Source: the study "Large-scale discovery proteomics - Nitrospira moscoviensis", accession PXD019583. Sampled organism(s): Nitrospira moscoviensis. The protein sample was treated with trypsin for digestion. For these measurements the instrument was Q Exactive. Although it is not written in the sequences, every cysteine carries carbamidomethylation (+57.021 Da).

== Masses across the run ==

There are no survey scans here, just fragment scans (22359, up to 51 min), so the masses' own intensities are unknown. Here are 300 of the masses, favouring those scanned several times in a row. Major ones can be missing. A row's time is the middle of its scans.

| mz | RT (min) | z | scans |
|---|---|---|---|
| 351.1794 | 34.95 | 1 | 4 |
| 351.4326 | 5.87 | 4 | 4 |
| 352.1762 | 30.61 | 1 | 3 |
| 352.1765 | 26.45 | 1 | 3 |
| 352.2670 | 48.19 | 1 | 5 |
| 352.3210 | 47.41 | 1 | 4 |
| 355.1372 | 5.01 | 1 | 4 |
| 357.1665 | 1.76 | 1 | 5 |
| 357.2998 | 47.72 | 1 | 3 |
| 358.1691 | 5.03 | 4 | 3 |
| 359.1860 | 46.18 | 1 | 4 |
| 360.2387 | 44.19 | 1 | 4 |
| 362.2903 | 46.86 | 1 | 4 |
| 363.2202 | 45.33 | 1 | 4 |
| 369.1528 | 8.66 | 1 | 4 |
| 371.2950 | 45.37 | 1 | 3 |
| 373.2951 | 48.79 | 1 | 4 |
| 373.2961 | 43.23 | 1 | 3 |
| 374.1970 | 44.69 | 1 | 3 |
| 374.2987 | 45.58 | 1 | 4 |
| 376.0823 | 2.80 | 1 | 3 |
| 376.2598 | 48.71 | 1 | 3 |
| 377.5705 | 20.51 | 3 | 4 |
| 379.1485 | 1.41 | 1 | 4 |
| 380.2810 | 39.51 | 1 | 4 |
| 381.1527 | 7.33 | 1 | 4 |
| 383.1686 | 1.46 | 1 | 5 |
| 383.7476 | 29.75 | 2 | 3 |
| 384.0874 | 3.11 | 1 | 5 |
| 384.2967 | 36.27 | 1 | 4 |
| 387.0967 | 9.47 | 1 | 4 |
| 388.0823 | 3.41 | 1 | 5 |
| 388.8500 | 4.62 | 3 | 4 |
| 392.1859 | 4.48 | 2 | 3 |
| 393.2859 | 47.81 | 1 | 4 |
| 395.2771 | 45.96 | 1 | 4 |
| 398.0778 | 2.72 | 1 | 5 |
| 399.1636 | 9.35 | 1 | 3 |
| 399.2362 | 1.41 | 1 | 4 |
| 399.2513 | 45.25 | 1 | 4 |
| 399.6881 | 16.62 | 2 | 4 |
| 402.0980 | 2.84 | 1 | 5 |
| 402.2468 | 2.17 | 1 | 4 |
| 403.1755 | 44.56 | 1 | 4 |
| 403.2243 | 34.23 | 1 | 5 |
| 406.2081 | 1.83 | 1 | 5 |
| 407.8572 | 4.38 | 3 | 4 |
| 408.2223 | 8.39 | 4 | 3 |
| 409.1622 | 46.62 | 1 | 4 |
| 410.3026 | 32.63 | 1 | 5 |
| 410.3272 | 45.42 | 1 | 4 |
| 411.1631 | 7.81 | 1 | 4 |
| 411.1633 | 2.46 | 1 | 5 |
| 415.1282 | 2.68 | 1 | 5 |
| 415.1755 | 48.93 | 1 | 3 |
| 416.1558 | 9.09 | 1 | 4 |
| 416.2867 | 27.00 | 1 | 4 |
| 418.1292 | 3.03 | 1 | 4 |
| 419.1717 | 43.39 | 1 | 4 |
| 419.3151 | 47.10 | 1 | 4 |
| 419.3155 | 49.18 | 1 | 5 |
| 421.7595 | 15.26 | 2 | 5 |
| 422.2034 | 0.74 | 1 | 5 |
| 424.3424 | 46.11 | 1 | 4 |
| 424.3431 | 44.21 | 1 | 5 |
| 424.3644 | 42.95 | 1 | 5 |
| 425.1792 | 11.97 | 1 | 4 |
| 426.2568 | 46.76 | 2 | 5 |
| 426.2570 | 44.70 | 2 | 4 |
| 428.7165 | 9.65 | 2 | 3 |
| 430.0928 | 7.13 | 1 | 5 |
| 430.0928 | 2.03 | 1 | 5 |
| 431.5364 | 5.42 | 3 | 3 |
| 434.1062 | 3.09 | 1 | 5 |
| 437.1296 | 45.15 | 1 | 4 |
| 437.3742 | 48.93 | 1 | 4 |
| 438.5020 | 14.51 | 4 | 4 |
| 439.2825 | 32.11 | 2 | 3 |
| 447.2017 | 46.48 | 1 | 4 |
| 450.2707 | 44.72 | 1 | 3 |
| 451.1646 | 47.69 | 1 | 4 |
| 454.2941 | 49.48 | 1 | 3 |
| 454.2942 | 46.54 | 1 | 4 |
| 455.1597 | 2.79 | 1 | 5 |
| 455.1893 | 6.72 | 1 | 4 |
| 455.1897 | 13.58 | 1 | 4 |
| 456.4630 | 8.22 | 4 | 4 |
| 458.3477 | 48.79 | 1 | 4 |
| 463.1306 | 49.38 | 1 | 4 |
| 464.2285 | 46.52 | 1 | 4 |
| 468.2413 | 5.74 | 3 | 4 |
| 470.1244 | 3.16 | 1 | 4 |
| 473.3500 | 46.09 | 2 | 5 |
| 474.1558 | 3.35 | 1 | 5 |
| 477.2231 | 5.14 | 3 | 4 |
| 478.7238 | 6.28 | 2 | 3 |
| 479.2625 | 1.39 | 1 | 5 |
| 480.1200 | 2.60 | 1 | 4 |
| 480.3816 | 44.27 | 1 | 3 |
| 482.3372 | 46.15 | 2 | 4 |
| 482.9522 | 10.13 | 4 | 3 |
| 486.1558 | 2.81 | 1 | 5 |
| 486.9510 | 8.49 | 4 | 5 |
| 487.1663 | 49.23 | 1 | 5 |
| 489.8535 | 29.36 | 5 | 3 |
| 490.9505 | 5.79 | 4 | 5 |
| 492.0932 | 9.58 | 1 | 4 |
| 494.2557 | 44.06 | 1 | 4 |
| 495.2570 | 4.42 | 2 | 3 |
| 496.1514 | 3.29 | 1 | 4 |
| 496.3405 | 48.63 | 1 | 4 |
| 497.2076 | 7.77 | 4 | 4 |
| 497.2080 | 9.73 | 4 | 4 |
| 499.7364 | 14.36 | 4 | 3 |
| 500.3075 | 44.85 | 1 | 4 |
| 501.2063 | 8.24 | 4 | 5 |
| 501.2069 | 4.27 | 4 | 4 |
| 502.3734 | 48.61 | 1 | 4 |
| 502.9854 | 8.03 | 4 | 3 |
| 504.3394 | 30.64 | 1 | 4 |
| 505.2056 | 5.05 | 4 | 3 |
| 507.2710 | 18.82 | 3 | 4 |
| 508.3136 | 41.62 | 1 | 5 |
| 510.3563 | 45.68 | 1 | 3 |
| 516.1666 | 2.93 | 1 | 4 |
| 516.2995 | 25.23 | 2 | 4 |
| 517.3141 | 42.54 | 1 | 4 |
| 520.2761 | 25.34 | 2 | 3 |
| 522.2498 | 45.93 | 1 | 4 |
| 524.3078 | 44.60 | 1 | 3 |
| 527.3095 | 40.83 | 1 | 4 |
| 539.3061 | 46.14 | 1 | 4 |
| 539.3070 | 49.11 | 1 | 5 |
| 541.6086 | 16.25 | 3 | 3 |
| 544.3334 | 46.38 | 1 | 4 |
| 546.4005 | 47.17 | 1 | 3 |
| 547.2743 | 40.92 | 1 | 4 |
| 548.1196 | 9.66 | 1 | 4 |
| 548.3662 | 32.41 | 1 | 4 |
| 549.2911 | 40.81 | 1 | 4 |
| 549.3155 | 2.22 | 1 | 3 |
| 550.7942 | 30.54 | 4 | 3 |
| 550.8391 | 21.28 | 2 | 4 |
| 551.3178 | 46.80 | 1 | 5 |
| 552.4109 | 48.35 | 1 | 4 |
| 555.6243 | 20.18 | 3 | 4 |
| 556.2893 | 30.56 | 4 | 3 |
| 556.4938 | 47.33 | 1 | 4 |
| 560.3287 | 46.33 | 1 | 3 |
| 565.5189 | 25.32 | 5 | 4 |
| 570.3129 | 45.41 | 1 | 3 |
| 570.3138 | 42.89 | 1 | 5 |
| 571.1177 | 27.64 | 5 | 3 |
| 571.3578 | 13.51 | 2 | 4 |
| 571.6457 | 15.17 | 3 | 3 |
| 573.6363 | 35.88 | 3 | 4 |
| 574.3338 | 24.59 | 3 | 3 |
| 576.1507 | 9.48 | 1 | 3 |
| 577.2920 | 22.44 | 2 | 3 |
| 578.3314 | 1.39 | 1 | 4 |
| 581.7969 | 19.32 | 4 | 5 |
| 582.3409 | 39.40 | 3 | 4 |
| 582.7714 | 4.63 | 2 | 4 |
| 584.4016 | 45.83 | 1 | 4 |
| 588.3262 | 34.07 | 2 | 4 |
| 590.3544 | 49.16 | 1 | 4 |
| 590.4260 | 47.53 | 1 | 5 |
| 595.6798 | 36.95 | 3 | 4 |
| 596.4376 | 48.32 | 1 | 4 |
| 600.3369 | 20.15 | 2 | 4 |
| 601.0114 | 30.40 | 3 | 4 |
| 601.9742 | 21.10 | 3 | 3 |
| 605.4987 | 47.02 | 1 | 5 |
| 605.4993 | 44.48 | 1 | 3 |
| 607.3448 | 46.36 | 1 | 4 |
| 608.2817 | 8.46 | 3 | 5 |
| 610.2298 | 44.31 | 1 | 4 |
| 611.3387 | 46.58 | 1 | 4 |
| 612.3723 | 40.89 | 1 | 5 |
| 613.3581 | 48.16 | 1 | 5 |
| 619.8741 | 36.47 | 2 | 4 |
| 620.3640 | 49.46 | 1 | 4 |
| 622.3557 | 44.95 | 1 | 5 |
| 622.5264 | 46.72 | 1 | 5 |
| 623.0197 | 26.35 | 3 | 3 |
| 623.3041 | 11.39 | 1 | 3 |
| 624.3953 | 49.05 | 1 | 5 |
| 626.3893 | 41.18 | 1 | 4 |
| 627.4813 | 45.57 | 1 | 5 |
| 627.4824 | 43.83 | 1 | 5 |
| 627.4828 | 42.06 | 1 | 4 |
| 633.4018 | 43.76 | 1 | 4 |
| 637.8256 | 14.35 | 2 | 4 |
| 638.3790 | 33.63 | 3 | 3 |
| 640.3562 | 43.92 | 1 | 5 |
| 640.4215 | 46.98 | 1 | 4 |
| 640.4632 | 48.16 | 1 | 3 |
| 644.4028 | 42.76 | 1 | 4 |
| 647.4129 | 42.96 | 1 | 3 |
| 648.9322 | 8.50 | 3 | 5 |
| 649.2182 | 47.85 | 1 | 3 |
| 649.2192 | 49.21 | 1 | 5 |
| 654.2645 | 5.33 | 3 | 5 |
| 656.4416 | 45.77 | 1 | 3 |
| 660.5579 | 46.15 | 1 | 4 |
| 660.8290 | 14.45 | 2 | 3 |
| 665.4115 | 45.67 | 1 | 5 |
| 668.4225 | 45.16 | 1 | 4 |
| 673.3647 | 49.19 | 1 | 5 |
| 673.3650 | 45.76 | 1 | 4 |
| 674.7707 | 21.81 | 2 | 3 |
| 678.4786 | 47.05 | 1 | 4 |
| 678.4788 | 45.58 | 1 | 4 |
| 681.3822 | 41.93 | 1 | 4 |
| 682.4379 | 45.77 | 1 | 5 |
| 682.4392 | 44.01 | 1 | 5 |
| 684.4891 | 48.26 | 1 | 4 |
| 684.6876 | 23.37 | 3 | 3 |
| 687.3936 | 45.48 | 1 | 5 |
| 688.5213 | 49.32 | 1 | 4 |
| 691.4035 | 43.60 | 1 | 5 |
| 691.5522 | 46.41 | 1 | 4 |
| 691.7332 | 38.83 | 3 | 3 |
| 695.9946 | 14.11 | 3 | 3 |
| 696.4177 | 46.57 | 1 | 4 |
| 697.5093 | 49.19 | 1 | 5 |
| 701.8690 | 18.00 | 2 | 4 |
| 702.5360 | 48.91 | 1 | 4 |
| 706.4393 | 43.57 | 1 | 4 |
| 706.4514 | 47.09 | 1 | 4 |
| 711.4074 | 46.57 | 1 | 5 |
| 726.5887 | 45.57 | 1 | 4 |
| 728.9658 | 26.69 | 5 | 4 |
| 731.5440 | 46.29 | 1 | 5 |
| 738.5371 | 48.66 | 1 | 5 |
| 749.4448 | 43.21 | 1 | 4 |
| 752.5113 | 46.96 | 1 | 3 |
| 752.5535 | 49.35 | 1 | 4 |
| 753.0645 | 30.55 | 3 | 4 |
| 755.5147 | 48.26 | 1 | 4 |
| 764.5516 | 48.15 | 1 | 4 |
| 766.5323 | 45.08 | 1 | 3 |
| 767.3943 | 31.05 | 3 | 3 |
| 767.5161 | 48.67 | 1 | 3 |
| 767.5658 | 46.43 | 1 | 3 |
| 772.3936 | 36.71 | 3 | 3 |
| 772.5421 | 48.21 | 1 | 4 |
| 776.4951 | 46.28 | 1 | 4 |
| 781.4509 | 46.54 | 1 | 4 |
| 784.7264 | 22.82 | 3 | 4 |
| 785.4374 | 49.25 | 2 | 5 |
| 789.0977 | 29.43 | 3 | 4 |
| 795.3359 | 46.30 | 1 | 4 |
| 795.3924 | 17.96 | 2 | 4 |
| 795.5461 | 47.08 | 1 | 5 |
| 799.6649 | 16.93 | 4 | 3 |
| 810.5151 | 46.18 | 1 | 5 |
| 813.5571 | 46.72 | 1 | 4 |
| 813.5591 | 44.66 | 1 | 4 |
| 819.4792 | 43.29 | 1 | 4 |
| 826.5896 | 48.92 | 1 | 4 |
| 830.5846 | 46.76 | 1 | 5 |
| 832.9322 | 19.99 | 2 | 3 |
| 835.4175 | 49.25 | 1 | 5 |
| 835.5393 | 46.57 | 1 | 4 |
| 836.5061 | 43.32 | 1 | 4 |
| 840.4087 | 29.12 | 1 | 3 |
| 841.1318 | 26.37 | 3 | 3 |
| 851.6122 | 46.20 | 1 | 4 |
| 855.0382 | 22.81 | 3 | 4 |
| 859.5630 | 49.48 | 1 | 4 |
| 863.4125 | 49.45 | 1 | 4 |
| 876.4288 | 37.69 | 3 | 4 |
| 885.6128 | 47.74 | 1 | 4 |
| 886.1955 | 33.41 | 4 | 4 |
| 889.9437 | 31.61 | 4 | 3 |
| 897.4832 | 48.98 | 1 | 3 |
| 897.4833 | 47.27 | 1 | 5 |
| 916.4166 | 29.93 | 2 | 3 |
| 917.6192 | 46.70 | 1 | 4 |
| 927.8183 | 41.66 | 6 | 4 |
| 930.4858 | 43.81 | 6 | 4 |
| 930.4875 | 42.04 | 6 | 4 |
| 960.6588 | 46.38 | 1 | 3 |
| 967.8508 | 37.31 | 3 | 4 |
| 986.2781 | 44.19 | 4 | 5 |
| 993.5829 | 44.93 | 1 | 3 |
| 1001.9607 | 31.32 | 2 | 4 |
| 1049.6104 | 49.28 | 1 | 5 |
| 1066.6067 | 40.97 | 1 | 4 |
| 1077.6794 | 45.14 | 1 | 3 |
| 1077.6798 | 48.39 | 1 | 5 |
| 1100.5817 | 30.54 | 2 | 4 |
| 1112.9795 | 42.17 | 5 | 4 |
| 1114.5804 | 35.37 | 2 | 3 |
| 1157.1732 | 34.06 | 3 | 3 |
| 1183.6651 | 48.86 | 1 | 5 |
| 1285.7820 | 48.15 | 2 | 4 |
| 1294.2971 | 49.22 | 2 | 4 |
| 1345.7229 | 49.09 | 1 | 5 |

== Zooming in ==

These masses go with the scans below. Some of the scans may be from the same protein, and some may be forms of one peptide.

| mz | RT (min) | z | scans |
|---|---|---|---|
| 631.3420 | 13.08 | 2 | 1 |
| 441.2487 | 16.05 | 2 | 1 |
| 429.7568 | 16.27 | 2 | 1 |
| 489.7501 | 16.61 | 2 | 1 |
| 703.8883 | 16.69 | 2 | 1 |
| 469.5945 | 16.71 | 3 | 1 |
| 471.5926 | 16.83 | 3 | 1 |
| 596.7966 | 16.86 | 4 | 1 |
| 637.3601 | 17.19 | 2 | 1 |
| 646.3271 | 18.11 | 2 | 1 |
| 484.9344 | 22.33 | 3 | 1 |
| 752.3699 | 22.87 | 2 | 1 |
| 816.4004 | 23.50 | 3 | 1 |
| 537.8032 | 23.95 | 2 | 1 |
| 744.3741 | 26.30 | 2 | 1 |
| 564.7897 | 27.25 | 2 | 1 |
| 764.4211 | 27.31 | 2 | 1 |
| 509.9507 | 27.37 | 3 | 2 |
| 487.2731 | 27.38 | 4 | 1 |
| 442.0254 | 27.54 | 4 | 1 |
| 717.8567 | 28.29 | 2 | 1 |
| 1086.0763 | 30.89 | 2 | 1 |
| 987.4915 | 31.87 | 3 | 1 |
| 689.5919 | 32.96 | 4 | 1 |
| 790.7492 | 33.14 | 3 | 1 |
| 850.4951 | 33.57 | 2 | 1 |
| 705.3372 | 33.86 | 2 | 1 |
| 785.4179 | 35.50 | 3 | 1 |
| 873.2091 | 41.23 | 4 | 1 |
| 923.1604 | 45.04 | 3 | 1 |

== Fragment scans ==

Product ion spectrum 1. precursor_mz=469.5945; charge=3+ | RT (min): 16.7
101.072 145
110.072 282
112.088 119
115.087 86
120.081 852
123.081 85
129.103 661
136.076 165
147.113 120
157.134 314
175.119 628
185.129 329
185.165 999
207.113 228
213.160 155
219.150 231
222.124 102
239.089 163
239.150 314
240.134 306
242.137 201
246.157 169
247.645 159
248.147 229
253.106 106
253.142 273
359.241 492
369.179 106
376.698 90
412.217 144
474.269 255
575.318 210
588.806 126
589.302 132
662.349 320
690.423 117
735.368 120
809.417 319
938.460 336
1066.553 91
Candidate: VIQKEFSTDLAR (near certain)
Protein: Lipoprotein LPP20-like domain-containing protein (NITMOv2_3175, A0A0K2GFE9)
Identified fragments: 101.072: Imm-Q | 112.088: Imm-R-NH3 | 120.081: Imm-F | 157.134: internal-LA-CO | 175.119: y1 | 185.129: internal-LA | 185.165: a2 | 213.160: b2 | 246.157: y2 | 359.241: y3 | 474.269: y4 | 575.318: y5 | 588.806: y10-H2O(2+) | 589.302: y10-NH3(2+) | 662.349: y6 | 809.417: y7 | 938.460: y8 | 1066.553: y9

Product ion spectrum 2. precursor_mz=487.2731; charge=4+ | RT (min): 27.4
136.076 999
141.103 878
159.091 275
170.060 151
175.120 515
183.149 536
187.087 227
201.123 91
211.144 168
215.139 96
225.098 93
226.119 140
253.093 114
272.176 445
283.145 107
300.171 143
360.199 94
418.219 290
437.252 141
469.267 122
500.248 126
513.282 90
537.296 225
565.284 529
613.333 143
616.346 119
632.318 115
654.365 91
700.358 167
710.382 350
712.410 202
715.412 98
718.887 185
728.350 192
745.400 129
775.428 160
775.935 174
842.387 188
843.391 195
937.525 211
Candidate: LWPIEVRDPQFKYVR (near certain)
Protein: Lipoprotein LPP20-like domain-containing protein (NITMOv2_3175, A0A0K2GFE9)
Identified fragments: 136.076: Imm-Y | 159.091: Imm-W | 175.120: y1 | 183.149: internal-PI-CO | 211.144: internal-PI | 226.119: internal-PQ | 272.176: a2 | 300.171: b2 | 437.252: y3 | 469.267: y7(2+) | 500.248: internal-EVRD | 654.365: y10(2+) | 710.382: internal-PIEVRD | 712.410: y5 | 718.887: y11(2+) | 775.428: y12(2+) | 775.935: y12(2+)+i | 937.525: y7

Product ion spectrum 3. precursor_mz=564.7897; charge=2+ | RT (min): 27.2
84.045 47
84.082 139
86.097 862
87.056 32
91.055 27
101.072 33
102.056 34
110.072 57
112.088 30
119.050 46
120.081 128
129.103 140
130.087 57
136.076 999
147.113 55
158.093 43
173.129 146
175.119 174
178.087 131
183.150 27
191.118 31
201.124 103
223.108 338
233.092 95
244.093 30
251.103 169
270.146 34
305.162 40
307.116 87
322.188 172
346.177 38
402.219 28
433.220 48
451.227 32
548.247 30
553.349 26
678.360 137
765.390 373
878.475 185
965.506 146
Candidate: YSLSLNEFR (near certain)
Protein: Anthranilate synthase component 1 (trpE, A0A0K2GCN8)
Identified fragments: 84.045: Imm-E-H2O | 86.097: Imm-L/I | 87.056: Imm-N | 102.056: Imm-E | 112.088: Imm-R-NH3 | 120.081: Imm-F | 136.076: Imm-Y | 158.093: y1-NH3 | 173.129: internal-SL-CO | 175.119: y1 | 201.124: internal-SL | 223.108: a2 | 233.092: b2-H2O | 244.093: internal-NE | 251.103: b2 | 305.162: y2-NH3 | 322.188: y2 | 346.177: b3-H2O | 433.220: y3-H2O | 548.247: y4-NH3 | 678.360: y5 | 765.390: y6 | 878.475: y7 | 965.506: y8

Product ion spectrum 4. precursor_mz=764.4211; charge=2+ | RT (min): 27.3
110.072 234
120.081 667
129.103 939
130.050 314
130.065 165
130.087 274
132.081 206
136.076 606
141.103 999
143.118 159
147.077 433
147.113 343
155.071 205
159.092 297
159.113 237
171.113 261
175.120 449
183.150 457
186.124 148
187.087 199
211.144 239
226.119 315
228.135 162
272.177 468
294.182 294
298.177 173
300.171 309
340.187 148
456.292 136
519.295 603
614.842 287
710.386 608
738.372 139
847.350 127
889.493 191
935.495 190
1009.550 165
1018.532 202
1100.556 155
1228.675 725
Compared with scan 2, the neutral mass is about 418.24 Da lighter. Recurring here: scan 2's b2. Shifted by that mass: that scan's y5 to 294.182 (y2 here), y7 to 519.295 (y4 here).
Candidate: LWPIEVRDPQFK (near certain)
Protein: Lipoprotein LPP20-like domain-containing protein (NITMOv2_3175, A0A0K2GFE9)
Identified fragments: 120.081: Imm-F | 129.103: y1-H2O | 130.087: y1-NH3 | 147.113: y1 | 159.092: Imm-W | 272.177: a2 | 294.182: y2 | 300.171: b2 | 340.187: internal-PIE | 519.295: y4 | 614.842: y10(2+) | 710.386: internal-PIEVRD | 889.493: y7 | 1009.550: b8 | 1018.532: y8 | 1228.675: y10

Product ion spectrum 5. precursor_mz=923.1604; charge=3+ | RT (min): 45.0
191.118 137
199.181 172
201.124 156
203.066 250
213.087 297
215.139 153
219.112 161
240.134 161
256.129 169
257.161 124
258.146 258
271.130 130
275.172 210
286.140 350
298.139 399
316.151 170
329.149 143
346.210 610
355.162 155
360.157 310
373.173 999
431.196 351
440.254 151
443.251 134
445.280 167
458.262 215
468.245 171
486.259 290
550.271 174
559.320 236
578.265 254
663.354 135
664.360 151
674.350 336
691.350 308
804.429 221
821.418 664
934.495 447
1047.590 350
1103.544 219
Candidate: DSLGLPDFAFLLTDTLLIFDNVAQK as its M+1 isotope (near certain)
Protein: Anthranilate synthase component 1 (trpE, A0A0K2GCN8)
Identified fragments: 191.118: internal-FA-CO | 201.124: internal-SL | 203.066: b2 | 213.087: internal-PD | 215.139: internal-LT | 219.112: internal-FA | 257.161: y2-H2O | 258.146: y2-NH3 | 275.172: y2 | 298.139: b3-H2O | 316.151: b3 | 329.149: internal-DNV | 346.210: y3 | 355.162: b4-H2O | 360.157: internal-PDF | 373.173: b4 | 431.196: internal-PDFA | 443.251: internal-LLTD | 445.280: y4 | 458.262: a5 | 468.245: b5-H2O | 486.259: b5 | 559.320: y5 | 578.265: internal-PDFAF | 674.350: y6 | 691.350: internal-PDFAFL | 821.418: y7 | 934.495: y8 | 1047.590: y9

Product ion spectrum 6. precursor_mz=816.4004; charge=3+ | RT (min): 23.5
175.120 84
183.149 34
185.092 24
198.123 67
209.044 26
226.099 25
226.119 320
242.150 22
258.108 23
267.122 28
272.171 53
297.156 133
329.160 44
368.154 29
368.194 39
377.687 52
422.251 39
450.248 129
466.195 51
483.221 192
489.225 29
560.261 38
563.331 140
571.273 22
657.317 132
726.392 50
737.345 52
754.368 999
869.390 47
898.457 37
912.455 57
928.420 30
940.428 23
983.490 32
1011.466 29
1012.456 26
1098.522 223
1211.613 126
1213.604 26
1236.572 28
Candidate: AVAAHIYGEADLPQAADPPAGCPR (near certain)
Protein: Lipoprotein LPP20-like domain-containing protein (NITMOv2_3175, A0A0K2GFE9)
Identified fragments: 175.120: y1 | 198.123: internal-PQ-CO | 226.119: internal-PQ | 242.150: b3 | 258.108: internal-GEA | 272.171: y2 | 297.156: internal-PQA | 329.160: y6(2+) | 368.194: internal-PQAA | 377.687: y7(2+) | 422.251: a5 | 450.248: b5 | 483.221: internal-PQAAD | 489.225: y4 | 560.261: y5 | 563.331: b6 | 657.317: y6 | 726.392: b7 | 737.345: y7-NH3 | 754.368: y7 | 869.390: y8 | 912.455: b9 | 940.428: y9 | 983.490: b10 | 1011.466: y10 | 1098.522: b11 | 1211.613: b12 | 1236.572: y12

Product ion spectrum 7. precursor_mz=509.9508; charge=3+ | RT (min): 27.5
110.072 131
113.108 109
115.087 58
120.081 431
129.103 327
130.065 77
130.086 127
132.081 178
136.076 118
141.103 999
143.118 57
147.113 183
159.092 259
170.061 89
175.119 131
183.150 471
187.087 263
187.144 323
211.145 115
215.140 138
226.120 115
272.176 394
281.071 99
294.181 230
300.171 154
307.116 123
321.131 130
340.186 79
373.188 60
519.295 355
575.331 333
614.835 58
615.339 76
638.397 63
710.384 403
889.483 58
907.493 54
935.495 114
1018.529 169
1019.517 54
Same neutral mass as scan 4, at another charge and at about the same time. Recurring here: scan 4's b2, y1, y2, y4, y7, y8 and y10(2+).
Candidate: LWPIEVRDPQFK (near certain)
Protein: Lipoprotein LPP20-like domain-containing protein (NITMOv2_3175, A0A0K2GFE9)
Identified fragments: 120.081: Imm-F | 129.103: y1-H2O | 130.086: y1-NH3 | 147.113: y1 | 159.092: Imm-W | 272.176: a2 | 294.181: y2 | 300.171: b2 | 340.186: internal-PIE | 373.188: internal-PQF | 519.295: y4 | 614.835: y10(2+) | 615.339: y10(2+)+i | 710.384: internal-PIEVRD | 889.483: y7 | 1018.529: y8

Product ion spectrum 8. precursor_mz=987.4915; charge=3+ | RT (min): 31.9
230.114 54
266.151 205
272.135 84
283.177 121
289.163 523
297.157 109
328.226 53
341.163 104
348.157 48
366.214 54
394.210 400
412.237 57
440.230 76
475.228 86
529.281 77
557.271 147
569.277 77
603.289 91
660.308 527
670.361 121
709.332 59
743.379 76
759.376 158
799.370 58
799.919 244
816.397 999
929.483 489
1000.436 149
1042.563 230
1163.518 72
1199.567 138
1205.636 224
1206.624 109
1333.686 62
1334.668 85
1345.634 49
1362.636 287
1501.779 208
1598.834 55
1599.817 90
Candidate: AKPGWVEGTSADYPPAQYLIGVGQADNR (very likely)
Protein: Lipoprotein LPP20-like domain-containing protein (NITMOv2_3175, A0A0K2GFE9)
Identified fragments: 266.151: internal-PPA | 272.135: y2-NH3 | 283.177: internal-KPG | 289.163: y2 | 297.157: internal-PAQ | 341.163: internal-PGW | 394.210: internal-PPAQ | 440.230: internal-PGWV | 475.228: y4 | 557.271: internal-PPAQY | 569.277: internal-PGWVE | 603.289: y5 | 660.308: y6 | 670.361: internal-PPAQYL | 759.376: y7 | 799.370: y8-NH3 | 799.919: y15(2+) | 816.397: y8 | 929.483: y9 | 1042.563: y10 | 1199.567: b12 | 1205.636: y11 | 1333.686: y12 | 1362.636: b13 | 1501.779: y14 | 1598.834: y15

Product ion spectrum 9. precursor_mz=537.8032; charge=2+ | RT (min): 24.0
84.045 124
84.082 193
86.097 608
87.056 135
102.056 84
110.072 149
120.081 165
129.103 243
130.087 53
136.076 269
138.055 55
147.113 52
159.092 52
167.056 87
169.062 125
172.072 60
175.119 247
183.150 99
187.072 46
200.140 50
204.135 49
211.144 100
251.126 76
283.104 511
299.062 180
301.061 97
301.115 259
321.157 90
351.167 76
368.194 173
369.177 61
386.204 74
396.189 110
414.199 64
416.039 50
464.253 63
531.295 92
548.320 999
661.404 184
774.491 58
Candidate: EGNLIPLYR (near certain)
Protein: Anthranilate synthase component 1 (trpE, A0A0K2GCN8)
Identified fragments: 84.045: Imm-E-H2O | 86.097: Imm-L/I | 87.056: Imm-N | 102.056: a1 | 136.076: Imm-Y | 169.062: b2-H2O | 172.072: internal-GN | 175.119: y1 | 183.150: internal-IP-CO | 187.072: b2 | 211.144: internal-IP | 283.104: b3-H2O | 301.115: b3 | 321.157: y2-NH3 | 386.204: a4 | 396.189: b4-H2O | 414.199: b4 | 531.295: y4-NH3 | 548.320: y4 | 661.404: y5 | 774.491: y6

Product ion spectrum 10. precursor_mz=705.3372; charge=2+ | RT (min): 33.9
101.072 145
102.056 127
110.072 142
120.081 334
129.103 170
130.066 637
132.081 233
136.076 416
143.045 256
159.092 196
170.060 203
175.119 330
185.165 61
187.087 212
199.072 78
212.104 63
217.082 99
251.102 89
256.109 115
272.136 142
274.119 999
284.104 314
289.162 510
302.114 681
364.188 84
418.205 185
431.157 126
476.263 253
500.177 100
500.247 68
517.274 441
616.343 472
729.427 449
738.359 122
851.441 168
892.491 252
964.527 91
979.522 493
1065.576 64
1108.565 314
Candidate: DWESYLVVENR (near certain)
Protein: Lipoprotein LPP20-like domain-containing protein (NITMOv2_3175, A0A0K2GFE9)
Identified fragments: 102.056: Imm-E | 136.076: Imm-Y | 159.092: Imm-W | 175.119: y1 | 199.072: internal-ES-H2O | 217.082: internal-ES | 251.102: internal-SY | 272.136: y2-NH3 | 274.119: a2 | 284.104: b2-H2O | 289.162: y2 | 302.114: b2 | 364.188: internal-SYL | 418.205: y3 | 431.157: b3 | 500.177: b4-H2O | 500.247: y4-NH3 | 517.274: y4 | 616.343: y5 | 729.427: y6 | 892.491: y7 | 979.522: y8 | 1108.565: y9

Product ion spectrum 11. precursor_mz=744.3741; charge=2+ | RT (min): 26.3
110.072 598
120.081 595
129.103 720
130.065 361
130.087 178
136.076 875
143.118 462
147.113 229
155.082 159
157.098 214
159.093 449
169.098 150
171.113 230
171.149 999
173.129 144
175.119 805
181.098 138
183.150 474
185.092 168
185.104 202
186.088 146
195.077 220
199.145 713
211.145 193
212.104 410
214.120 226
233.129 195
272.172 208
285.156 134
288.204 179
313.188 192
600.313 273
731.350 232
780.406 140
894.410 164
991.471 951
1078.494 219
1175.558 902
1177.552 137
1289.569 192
Candidate: VVNPSPYMYYVR (near certain)
Protein: Anthranilate synthase component 1 (trpE, A0A0K2GCN8)
Identified fragments: 136.076: Imm-Y | 157.098: internal-PS-CO | 171.149: a2 | 175.119: y1 | 185.092: internal-PS | 199.145: b2 | 212.104: internal-NP | 214.120: internal-VN | 313.188: b3 | 600.313: y4 | 731.350: y5 | 894.410: y6 | 991.471: y7 | 1078.494: y8 | 1175.558: y9

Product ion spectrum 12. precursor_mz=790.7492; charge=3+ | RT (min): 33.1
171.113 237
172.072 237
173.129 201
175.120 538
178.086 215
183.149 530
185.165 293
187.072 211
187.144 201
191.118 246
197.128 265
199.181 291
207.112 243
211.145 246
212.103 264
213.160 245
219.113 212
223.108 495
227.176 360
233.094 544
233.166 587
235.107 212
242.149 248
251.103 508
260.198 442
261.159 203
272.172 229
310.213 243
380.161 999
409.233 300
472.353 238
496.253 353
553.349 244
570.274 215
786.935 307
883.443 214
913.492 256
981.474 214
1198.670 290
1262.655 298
Candidate: YSFLGSGSPIVM(ox)VEDKGDLVIK (toss-up)
Protein: Anthranilate synthase component 1 (trpE, A0A0K2GCN8), if the peptide is right
Identified fragments: 223.108: a2 | 233.094: b2-H2O | 251.103: b2 | 260.198: y2 | 310.213: internal-PIV | 380.161: b3-H2O | 472.353: y4 | 883.443: b17-H2O(2+) | 1198.670: y11-CH4SO | 1262.655: y11

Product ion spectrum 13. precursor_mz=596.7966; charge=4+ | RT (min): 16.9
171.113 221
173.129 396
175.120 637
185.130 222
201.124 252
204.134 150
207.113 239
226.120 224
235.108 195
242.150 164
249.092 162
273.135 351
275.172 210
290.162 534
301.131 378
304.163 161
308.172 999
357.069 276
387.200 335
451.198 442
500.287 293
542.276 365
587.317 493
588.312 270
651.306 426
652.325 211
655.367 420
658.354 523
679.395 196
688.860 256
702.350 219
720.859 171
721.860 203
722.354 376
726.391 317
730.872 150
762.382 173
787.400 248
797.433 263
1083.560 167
Candidate: GLHYALAAM(ox)HRPQAEASLM(ox)ER (near certain)
Protein: Lipoprotein LPP20-like domain-containing protein (NITMOv2_3175, A0A0K2GFE9)
Identified fragments: 171.113: b2 | 173.129: internal-SL-CO | 175.120: y1 | 185.130: internal-AL | 201.124: internal-SL | 207.113: internal-YA-CO | 226.120: internal-PQ | 235.108: internal-YA | 273.135: internal-HY-CO | 290.162: b3-H2O | 301.131: internal-HY | 304.163: y2 | 308.172: b3 | 387.200: y3-CH4SO | 451.198: y3 | 500.287: y4-CH4SO | 542.276: b5 | 587.317: y5-CH4SO | 651.306: y5 | 652.325: y11(2+) | 655.367: b6 | 658.354: y6-CH4SO | 688.860: y12-CH4SO(2+) | 720.859: y12(2+) | 722.354: y6 | 726.391: b7 | 787.400: y7-CH4SO | 797.433: b8

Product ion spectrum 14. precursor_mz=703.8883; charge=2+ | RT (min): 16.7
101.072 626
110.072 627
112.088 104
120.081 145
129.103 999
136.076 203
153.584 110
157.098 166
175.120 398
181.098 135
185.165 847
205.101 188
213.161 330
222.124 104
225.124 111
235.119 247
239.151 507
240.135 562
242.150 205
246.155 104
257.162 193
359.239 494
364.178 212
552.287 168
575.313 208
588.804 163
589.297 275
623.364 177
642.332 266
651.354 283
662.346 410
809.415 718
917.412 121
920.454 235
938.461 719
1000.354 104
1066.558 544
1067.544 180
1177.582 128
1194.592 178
Same neutral mass as scan 1, at another charge and at about the same time. Shared peaks include scan 1's y1, y2, y3, y5, y6, y7, y8 and y9.
Candidate: VIQKEFSTDLAR (near certain)
Protein: Lipoprotein LPP20-like domain-containing protein (NITMOv2_3175, A0A0K2GFE9)
Identified fragments: 101.072: Imm-Q | 112.088: Imm-R-NH3 | 120.081: Imm-F | 175.120: y1 | 185.165: a2 | 213.161: b2 | 242.150: internal-IQ | 246.155: y2 | 257.162: internal-QK | 359.239: y3 | 575.313: y5 | 588.804: y10-H2O(2+) | 589.297: y10-NH3(2+) | 662.346: y6 | 809.415: y7 | 920.454: y8-H2O | 938.461: y8 | 1066.558: y9 | 1177.582: y10-NH3 | 1194.592: y10

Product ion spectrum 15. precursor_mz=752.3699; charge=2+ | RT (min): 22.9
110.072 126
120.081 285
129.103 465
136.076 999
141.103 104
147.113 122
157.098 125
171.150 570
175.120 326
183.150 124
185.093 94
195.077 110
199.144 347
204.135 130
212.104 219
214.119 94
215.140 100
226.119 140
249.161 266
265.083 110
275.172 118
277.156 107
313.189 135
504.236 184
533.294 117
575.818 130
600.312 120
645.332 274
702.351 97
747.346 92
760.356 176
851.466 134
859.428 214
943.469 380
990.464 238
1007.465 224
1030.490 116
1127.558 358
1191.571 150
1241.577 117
Against scan 11, the neutral mass is about 15.99 Da heavier. Recurring here: scan 11's b2, b3, y1 and y4. Moved by the same mass: scan 11's y5 to 747.346, y7 to 1007.465, y9 to 1191.571.
Candidate: VVNPSPYM(ox)YYVR (near certain)
Protein: Anthranilate synthase component 1 (trpE, A0A0K2GCN8)
Identified fragments: 136.076: Imm-Y | 171.150: a2 | 175.120: y1 | 199.144: b2 | 313.189: b3 | 504.236: y7(2+) | 600.312: y4 | 747.346: y5 | 943.469: y7-CH4SO | 1007.465: y7 | 1127.558: y9-CH4SO | 1191.571: y9

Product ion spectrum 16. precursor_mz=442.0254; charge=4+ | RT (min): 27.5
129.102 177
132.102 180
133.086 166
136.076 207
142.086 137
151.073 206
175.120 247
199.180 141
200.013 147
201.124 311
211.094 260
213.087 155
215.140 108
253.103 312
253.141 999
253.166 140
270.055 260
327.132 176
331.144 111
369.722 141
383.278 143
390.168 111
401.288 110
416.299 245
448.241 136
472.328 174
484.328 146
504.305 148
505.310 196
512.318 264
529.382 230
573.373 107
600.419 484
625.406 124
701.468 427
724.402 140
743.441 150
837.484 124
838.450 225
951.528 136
Candidate: ILRIEPDNLTALIRK (near certain)
Protein: Uncharacterized protein (NITMOv2_0971, A0A0K2G8Y3)
Identified fragments: 129.102: y1-H2O | 199.180: a2 | 327.132: internal-PDN | 383.278: b3 | 416.299: y3 | 512.318: internal-LRIE | 529.382: y4 | 600.419: y5 | 625.406: b5 | 701.468: y6 | 837.484: b7 | 951.528: b8

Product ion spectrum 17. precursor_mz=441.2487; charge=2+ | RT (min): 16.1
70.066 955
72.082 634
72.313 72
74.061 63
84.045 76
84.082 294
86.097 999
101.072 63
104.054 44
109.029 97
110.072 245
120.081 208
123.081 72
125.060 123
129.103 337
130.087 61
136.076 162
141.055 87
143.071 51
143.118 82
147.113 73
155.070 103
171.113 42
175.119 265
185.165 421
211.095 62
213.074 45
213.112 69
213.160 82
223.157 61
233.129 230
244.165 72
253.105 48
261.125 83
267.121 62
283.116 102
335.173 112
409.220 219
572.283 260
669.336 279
Candidate: VLPYYAR (very likely)
Protein: 2,3-bisphosphoglycerate-dependent phosphoglycerate mutase (gpmA, A0A0K2G771)
Identified fragments: 70.066: Imm-P | 72.082: Imm-V | 86.097: Imm-L/I | 136.076: Imm-Y | 175.119: y1 | 185.165: a2 | 213.160: b2 | 233.129: internal-PY-CO | 261.125: internal-PY | 335.173: y5(2+) | 409.220: y3 | 572.283: y4 | 669.336: y5

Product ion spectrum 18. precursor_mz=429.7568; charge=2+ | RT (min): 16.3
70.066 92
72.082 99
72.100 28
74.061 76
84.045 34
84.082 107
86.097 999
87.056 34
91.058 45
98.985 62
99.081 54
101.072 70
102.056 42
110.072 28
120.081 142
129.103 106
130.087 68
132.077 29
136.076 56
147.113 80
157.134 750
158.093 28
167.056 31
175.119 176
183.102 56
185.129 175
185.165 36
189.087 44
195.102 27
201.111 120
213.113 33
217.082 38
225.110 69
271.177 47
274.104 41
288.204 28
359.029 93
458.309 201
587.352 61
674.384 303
Candidate: ALSEGLIR (near certain)
Protein: Lipoprotein LPP20-like domain-containing protein (NITMOv2_3175, A0A0K2GFE9)
Identified fragments: 84.045: Imm-E-H2O | 86.097: Imm-L/I | 102.056: Imm-E | 157.134: a2 | 158.093: y1-NH3 | 175.119: y1 | 185.129: b2 | 189.087: internal-SE-CO | 217.082: internal-SE | 271.177: y2-NH3 | 274.104: internal-SEG | 288.204: y2 | 458.309: y4 | 587.352: y5 | 674.384: y6

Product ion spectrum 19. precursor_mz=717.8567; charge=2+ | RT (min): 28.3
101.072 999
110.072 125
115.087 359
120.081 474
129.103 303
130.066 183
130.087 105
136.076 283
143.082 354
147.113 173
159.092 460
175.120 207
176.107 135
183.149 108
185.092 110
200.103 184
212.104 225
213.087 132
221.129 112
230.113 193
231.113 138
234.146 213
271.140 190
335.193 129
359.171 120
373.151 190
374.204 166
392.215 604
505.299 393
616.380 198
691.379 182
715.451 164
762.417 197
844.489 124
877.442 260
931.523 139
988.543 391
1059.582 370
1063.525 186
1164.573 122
Candidate: AAQTWDAWIGTSK (near certain)
Protein: Lipoprotein (NITMOv2_2293, A0A0K2GCW3)
Identified fragments: 101.072: Imm-Q | 115.087: a2 | 129.103: y1-H2O | 130.087: y1-NH3 | 143.082: b2 | 147.113: y1 | 159.092: Imm-W | 200.103: internal-AQ | 212.104: internal-QT-H2O | 230.113: internal-QT | 234.146: y2 | 271.140: b3 | 335.193: y3 | 373.151: internal-WDA | 374.204: y4-H2O | 392.215: y4 | 505.299: y5 | 691.379: y6 | 762.417: y7 | 877.442: y8 | 1063.525: y9 | 1164.573: y10

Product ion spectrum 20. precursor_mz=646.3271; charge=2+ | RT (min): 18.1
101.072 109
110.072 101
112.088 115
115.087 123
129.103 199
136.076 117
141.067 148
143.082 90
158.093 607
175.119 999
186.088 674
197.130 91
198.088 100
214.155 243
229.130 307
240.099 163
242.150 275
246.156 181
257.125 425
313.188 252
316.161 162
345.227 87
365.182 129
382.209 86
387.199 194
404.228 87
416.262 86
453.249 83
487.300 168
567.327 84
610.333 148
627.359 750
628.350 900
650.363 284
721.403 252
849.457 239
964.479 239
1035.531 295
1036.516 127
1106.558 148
Candidate: NAAADQAYAAVAR (near certain)
Protein: Lipoprotein LPP20-like domain-containing protein (NITMOv2_3175, A0A0K2GFE9)
Identified fragments: 101.072: Imm-Q | 112.088: Imm-R-NH3 | 115.087: internal-AA-CO | 136.076: Imm-Y | 143.082: internal-AA | 158.093: a2 | 175.119: y1 | 186.088: b2 | 229.130: a3 | 240.099: b3-NH3 | 242.150: internal-AAV | 246.156: y2 | 257.125: b3 | 313.188: internal-AAVA | 345.227: y3 | 416.262: y4 | 487.300: y5 | 650.363: y6 | 721.403: y7 | 849.457: y8 | 964.479: y9 | 1035.531: y10 | 1106.558: y11

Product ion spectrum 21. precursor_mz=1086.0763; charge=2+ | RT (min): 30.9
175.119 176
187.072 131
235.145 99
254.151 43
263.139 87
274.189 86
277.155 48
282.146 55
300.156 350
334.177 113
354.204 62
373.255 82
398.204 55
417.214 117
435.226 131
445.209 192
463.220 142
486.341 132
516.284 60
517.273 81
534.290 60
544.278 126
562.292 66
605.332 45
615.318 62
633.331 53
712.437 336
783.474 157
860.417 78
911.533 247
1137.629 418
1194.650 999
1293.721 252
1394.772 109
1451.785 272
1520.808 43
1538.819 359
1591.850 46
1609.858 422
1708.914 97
Candidate: EGLYVASGTVGPEGAAPELVVR (near certain)
Protein: Lipoprotein LPP20-like domain-containing protein (NITMOv2_3175, A0A0K2GFE9)
Identified fragments: 175.119: y1 | 187.072: b2 | 235.145: internal-YV-CO | 254.151: internal-VGP | 263.139: internal-YV | 274.189: y2 | 277.155: internal-LY | 282.146: b3-H2O | 300.156: b3 | 334.177: internal-GLY | 373.255: y3 | 435.226: a4 | 445.209: b4-H2O | 463.220: b4 | 486.341: y4 | 534.290: a5 | 544.278: b5-H2O | 562.292: b5 | 605.332: a6 | 615.318: b6-H2O | 633.331: b6 | 712.437: y6 | 783.474: y7 | 860.417: b9-H2O | 911.533: y9 | 1137.629: y11 | 1194.650: y12 | 1293.721: y13 | 1394.772: y14 | 1451.785: y15 | 1520.808: y16-H2O | 1538.819: y16 | 1591.850: y17-H2O | 1609.858: y17 | 1708.914: y18

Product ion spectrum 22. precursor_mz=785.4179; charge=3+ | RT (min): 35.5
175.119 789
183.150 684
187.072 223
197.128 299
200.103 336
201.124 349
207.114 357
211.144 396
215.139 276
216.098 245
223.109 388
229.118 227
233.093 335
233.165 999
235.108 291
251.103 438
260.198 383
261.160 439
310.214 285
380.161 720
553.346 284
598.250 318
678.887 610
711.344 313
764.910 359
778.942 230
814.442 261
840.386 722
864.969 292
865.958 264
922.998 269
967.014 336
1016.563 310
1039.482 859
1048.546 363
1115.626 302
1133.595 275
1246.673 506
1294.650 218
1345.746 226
Candidate: YSFLGSGSPIVMVEDKGDLVIK (very likely)
Protein: Anthranilate synthase component 1 (trpE, A0A0K2GCN8)
Identified fragments: 223.109: a2 | 233.093: b2-H2O | 251.103: b2 | 260.198: y2 | 310.214: internal-PIV | 380.161: b3-H2O | 1016.563: y9 | 1115.626: y10 | 1246.673: y11 | 1345.746: y12

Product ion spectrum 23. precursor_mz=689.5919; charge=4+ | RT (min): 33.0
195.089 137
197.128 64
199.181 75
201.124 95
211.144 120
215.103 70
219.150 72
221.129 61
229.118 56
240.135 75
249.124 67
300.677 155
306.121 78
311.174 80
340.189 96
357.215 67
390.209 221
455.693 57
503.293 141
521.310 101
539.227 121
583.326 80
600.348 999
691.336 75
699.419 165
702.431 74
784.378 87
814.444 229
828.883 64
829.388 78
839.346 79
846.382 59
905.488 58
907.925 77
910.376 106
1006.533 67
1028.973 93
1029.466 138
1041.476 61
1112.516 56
Candidate: HGESQWNLENRFTGWVDVPLSQR (very likely)
Protein: 2,3-bisphosphoglycerate-dependent phosphoglycerate mutase (gpmA, A0A0K2G771)
Identified fragments: 195.089: b2 | 197.128: internal-VP | 201.124: internal-LS | 211.144: internal-PL | 215.103: internal-VD | 221.129: internal-FT-CO | 249.124: internal-FT | 300.677: y5(2+) | 306.121: b3-H2O | 390.209: y3 | 503.293: y4 | 539.227: b5 | 583.326: y5-NH3 | 600.348: y5 | 699.419: y6 | 814.444: y7 | 828.883: b14(2+) | 829.388: b14(2+)+i | 839.346: b7 | 1028.973: b17(2+) | 1029.466: b17(2+)+i

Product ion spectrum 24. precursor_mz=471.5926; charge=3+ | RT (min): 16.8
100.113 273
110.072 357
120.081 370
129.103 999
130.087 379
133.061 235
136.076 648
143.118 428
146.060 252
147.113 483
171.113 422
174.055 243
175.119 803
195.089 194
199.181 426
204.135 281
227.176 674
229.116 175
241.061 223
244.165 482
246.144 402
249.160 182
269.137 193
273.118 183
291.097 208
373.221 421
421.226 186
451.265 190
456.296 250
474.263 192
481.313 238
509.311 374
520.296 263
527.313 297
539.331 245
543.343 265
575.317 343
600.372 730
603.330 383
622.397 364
Candidate: DDRVRDLGIPTR (long shot)
Protein: Lipoprotein (NITMOv2_2293, A0A0K2GCW3), if the peptide is right
Identified fragments: 175.119: y1 | 373.221: y3

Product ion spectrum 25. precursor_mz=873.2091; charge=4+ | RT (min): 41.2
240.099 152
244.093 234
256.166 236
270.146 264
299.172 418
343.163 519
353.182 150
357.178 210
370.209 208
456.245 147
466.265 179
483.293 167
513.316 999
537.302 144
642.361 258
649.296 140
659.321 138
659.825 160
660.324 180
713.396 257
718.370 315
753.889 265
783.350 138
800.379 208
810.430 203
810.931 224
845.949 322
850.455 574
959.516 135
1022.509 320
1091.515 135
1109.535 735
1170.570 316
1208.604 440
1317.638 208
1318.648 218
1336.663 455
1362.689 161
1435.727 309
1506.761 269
Candidate: VNELTNELEQFLAANLALAVQVSGDHAEPIQR (near certain)
Protein: Lipoprotein LPP20-like domain-containing protein (NITMOv2_3175, A0A0K2GFE9)
Identified fragments: 244.093: internal-NE | 256.166: internal-LAA | 299.172: internal-ANL | 343.163: b3 | 357.178: internal-NEL | 370.209: internal-LAAN | 456.245: b4 | 513.316: y4 | 642.361: y5 | 659.825: y12-H2O(2+) | 660.324: y12-NH3(2+) | 713.396: y6 | 718.370: y13(2+) | 753.889: y14(2+) | 783.350: b7-NH3 | 800.379: b7 | 810.430: y15(2+) | 810.931: y15(2+)+i | 845.949: y16(2+) | 850.455: y7 | 959.516: y18(2+) | 1022.509: y9 | 1109.535: y10 | 1170.570: b10 | 1208.604: y11 | 1317.638: b11 | 1318.648: y12-H2O | 1336.663: y12 | 1435.727: y13 | 1506.761: y14

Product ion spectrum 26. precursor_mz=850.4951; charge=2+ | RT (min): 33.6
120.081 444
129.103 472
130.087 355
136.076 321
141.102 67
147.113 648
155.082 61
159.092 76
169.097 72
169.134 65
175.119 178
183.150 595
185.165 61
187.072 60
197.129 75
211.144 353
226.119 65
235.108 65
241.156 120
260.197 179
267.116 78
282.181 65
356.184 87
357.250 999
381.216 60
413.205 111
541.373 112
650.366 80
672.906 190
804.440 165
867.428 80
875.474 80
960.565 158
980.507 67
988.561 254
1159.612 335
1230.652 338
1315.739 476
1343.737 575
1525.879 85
Candidate: EVRLEITMGKSVPLK (very likely)
Protein: Uncharacterized protein (NITMOv2_1180, A0A0K2G9G2)
Identified fragments: 129.103: y1-H2O | 130.087: y1-NH3 | 147.113: y1 | 260.197: y2 | 357.250: y3 | 960.565: y9 | 1315.739: a12 | 1343.737: b12

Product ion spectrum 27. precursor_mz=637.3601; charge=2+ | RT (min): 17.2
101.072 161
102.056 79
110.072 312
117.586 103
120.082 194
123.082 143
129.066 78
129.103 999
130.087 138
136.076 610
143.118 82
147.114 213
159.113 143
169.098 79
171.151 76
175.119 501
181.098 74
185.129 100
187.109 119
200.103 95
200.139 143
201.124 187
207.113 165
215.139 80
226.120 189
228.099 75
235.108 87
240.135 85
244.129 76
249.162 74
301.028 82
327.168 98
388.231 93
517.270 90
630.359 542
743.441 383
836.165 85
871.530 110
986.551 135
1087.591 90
Candidate: VSTDKILENVR (near certain)
Protein: Lipoprotein LPP20-like domain-containing protein (NITMOv2_3175, A0A0K2GFE9)
Identified fragments: 102.056: Imm-E | 159.113: a2 | 169.098: b2-H2O | 175.119: y1 | 187.109: b2 | 388.231: y3 | 517.270: y4 | 630.359: y5 | 743.441: y6 | 871.530: y7 | 986.551: y8 | 1087.591: y9

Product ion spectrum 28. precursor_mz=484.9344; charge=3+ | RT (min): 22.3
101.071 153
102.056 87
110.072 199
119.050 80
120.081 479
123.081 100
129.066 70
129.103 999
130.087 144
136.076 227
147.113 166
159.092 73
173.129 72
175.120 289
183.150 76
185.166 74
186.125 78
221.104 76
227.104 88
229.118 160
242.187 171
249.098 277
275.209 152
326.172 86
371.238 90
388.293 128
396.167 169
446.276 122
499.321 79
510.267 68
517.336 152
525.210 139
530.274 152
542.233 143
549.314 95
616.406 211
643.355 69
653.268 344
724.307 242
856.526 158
Candidate: (pyro)-QHFEQAIVELKK (near certain)
Protein: Uncharacterized protein (NITMOv2_0971, A0A0K2G8Y3)
Identified fragments: 101.071: Imm-Q | 102.056: Imm-E | 110.072: Imm-H | 120.081: Imm-F | 129.103: y1-H2O | 130.087: y1-NH3 | 147.113: y1 | 221.104: a2 | 229.118: internal-VE | 242.187: internal-LK | 249.098: b2 | 275.209: y2 | 388.293: y3 | 396.167: b3 | 499.321: y4-H2O | 517.336: y4 | 525.210: b4 | 542.233: internal-HFEQ | 616.406: y5 | 653.268: b5 | 724.307: b6

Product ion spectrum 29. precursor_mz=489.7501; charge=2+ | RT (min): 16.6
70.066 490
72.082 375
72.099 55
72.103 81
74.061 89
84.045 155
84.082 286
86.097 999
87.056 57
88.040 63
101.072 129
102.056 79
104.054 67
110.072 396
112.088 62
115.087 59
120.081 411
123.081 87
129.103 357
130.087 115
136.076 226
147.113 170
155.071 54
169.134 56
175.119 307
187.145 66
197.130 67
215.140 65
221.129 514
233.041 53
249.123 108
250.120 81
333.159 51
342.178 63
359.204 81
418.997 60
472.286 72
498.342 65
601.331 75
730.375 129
Candidate: TFEELPSR (near certain)
Protein: Anthranilate synthase component 1 (trpE, A0A0K2GCN8)
Identified fragments: 70.066: Imm-P | 74.061: a1 | 84.045: Imm-E-H2O | 86.097: Imm-L/I | 102.056: Imm-E | 112.088: Imm-R-NH3 | 120.081: Imm-F | 175.119: y1 | 221.129: a2 | 249.123: b2 | 342.178: y3-NH3 | 359.204: y3 | 472.286: y4 | 601.331: y5 | 730.375: y6

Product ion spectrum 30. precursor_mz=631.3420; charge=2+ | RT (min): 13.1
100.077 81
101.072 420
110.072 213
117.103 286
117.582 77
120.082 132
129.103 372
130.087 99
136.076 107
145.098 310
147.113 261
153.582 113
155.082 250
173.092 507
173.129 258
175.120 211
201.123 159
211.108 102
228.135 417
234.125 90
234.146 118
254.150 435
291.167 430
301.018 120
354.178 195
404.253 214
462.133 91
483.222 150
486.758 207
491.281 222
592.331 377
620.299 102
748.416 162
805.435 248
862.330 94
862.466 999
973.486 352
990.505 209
Candidate: ATVQGGGVTSLGSK (near certain)
Protein: Acyl-[acyl-carrier-protein]--UDP-N-acetylglucosamine O-acyltransferase (lpxA, A0A0K2GG54)
Identified fragments: 101.072: Imm-Q | 129.103: y1-H2O | 130.087: y1-NH3 | 145.098: a2 | 147.113: y1 | 155.082: b2-H2O | 173.092: b2 | 173.129: internal-TV-CO | 201.123: internal-TV | 228.135: internal-VQ | 234.146: y2 | 254.150: b3-H2O | 291.167: y3 | 404.253: y4 | 486.758: y11-H2O(2+) | 491.281: y5 | 592.331: y6 | 748.416: y8 | 805.435: y9 | 862.466: y10 | 973.486: y11-NH3 | 990.505: y11

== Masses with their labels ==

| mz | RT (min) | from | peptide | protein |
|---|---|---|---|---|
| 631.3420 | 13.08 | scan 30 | ATVQGGGVTSLGSK | lpxA |
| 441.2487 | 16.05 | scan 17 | VLPYYAR | gpmA |
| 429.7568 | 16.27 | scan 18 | ALSEGLIR | Lipoprotein LPP20-like domain-containing protein (A0A0K2GFE9) |
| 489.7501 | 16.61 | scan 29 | TFEELPSR | trpE |
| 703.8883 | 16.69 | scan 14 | VIQKEFSTDLAR | Lipoprotein LPP20-like domain-containing protein (A0A0K2GFE9) |
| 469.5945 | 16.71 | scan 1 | VIQKEFSTDLAR | Lipoprotein LPP20-like domain-containing protein (A0A0K2GFE9) |
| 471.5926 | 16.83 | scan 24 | DDRVRDLGIPTR (only a guess) | Lipoprotein (A0A0K2GCW3), if the peptide is right |
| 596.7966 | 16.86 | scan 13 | GLHYALAAM(ox)HRPQAEASLM(ox)ER | Lipoprotein LPP20-like domain-containing protein (A0A0K2GFE9) |
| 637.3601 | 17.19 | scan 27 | VSTDKILENVR | Lipoprotein LPP20-like domain-containing protein (A0A0K2GFE9) |
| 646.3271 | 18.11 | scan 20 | NAAADQAYAAVAR | Lipoprotein LPP20-like domain-containing protein (A0A0K2GFE9) |
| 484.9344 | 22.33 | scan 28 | (pyro)-QHFEQAIVELKK | Uncharacterized protein (A0A0K2G8Y3) |
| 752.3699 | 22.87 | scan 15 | VVNPSPYM(ox)YYVR | trpE |
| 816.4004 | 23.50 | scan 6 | AVAAHIYGEADLPQAADPPAGCPR | Lipoprotein LPP20-like domain-containing protein (A0A0K2GFE9) |
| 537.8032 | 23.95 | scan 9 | EGNLIPLYR | trpE |
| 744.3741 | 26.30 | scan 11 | VVNPSPYMYYVR | trpE |
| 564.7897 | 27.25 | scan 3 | YSLSLNEFR | trpE |
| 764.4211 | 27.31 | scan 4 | LWPIEVRDPQFK | Lipoprotein LPP20-like domain-containing protein (A0A0K2GFE9) |
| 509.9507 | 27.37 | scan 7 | LWPIEVRDPQFK | Lipoprotein LPP20-like domain-containing protein (A0A0K2GFE9) |
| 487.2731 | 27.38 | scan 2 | LWPIEVRDPQFKYVR | Lipoprotein LPP20-like domain-containing protein (A0A0K2GFE9) |
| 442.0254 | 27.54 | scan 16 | ILRIEPDNLTALIRK | Uncharacterized protein (A0A0K2G8Y3) |
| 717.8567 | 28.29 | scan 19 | AAQTWDAWIGTSK | Lipoprotein (A0A0K2GCW3) |
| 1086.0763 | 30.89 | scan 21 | EGLYVASGTVGPEGAAPELVVR | Lipoprotein LPP20-like domain-containing protein (A0A0K2GFE9) |
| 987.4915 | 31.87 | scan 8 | AKPGWVEGTSADYPPAQYLIGVGQADNR | Lipoprotein LPP20-like domain-containing protein (A0A0K2GFE9) |
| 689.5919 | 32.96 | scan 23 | HGESQWNLENRFTGWVDVPLSQR | gpmA |
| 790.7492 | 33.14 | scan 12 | YSFLGSGSPIVM(ox)VEDKGDLVIK (uncertain) | trpE, if the peptide is right |
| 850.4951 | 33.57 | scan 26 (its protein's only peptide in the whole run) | EVRLEITMGKSVPLK | Uncharacterized protein (A0A0K2G9G2) (rests on one peptide) |
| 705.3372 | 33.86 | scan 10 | DWESYLVVENR | Lipoprotein LPP20-like domain-containing protein (A0A0K2GFE9) |
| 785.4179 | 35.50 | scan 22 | YSFLGSGSPIVMVEDKGDLVIK | trpE |
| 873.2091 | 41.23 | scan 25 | VNELTNELEQFLAANLALAVQVSGDHAEPIQR | Lipoprotein LPP20-like domain-containing protein (A0A0K2GFE9) |
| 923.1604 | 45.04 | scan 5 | DSLGLPDFAFLLTDTLLIFDNVAQK as its M+1 isotope | trpE |

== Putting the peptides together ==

- Scans 1, 2, 4, 6, 7, 8, 10, 13, 14, 18, 20, 21, 25 and 27: 12 peptides of Lipoprotein LPP20-like domain-containing protein (NITMOv2_3175, A0A0K2GFE9). These scans cover residues 31-71, 83-93, 110-120, 131-151, 212-273, 278-292 and 332-367 of its 376 residues.
- Scans 3, 5, 9, 11, 15, 22 and 29: 6 peptides of Anthranilate synthase component 1 (trpE, A0A0K2GCN8). These scans cover residues 6-14, 19-27, 64-85, 136-143, 146-170 and 274-285 of its 498 residues. Scan 12 may belong here too.
- Scans 16 and 28: 2 peptides of Uncharacterized protein (NITMOv2_0971, A0A0K2G8Y3). These scans cover residues 180-194 and 381-392 of its 465 residues.
- Scans 17 and 23: 2 peptides of 2,3-bisphosphoglycerate-dependent phosphoglycerate mutase (gpmA, A0A0K2G771). These scans cover residues 9-31 and 132-138 of its 201 residues.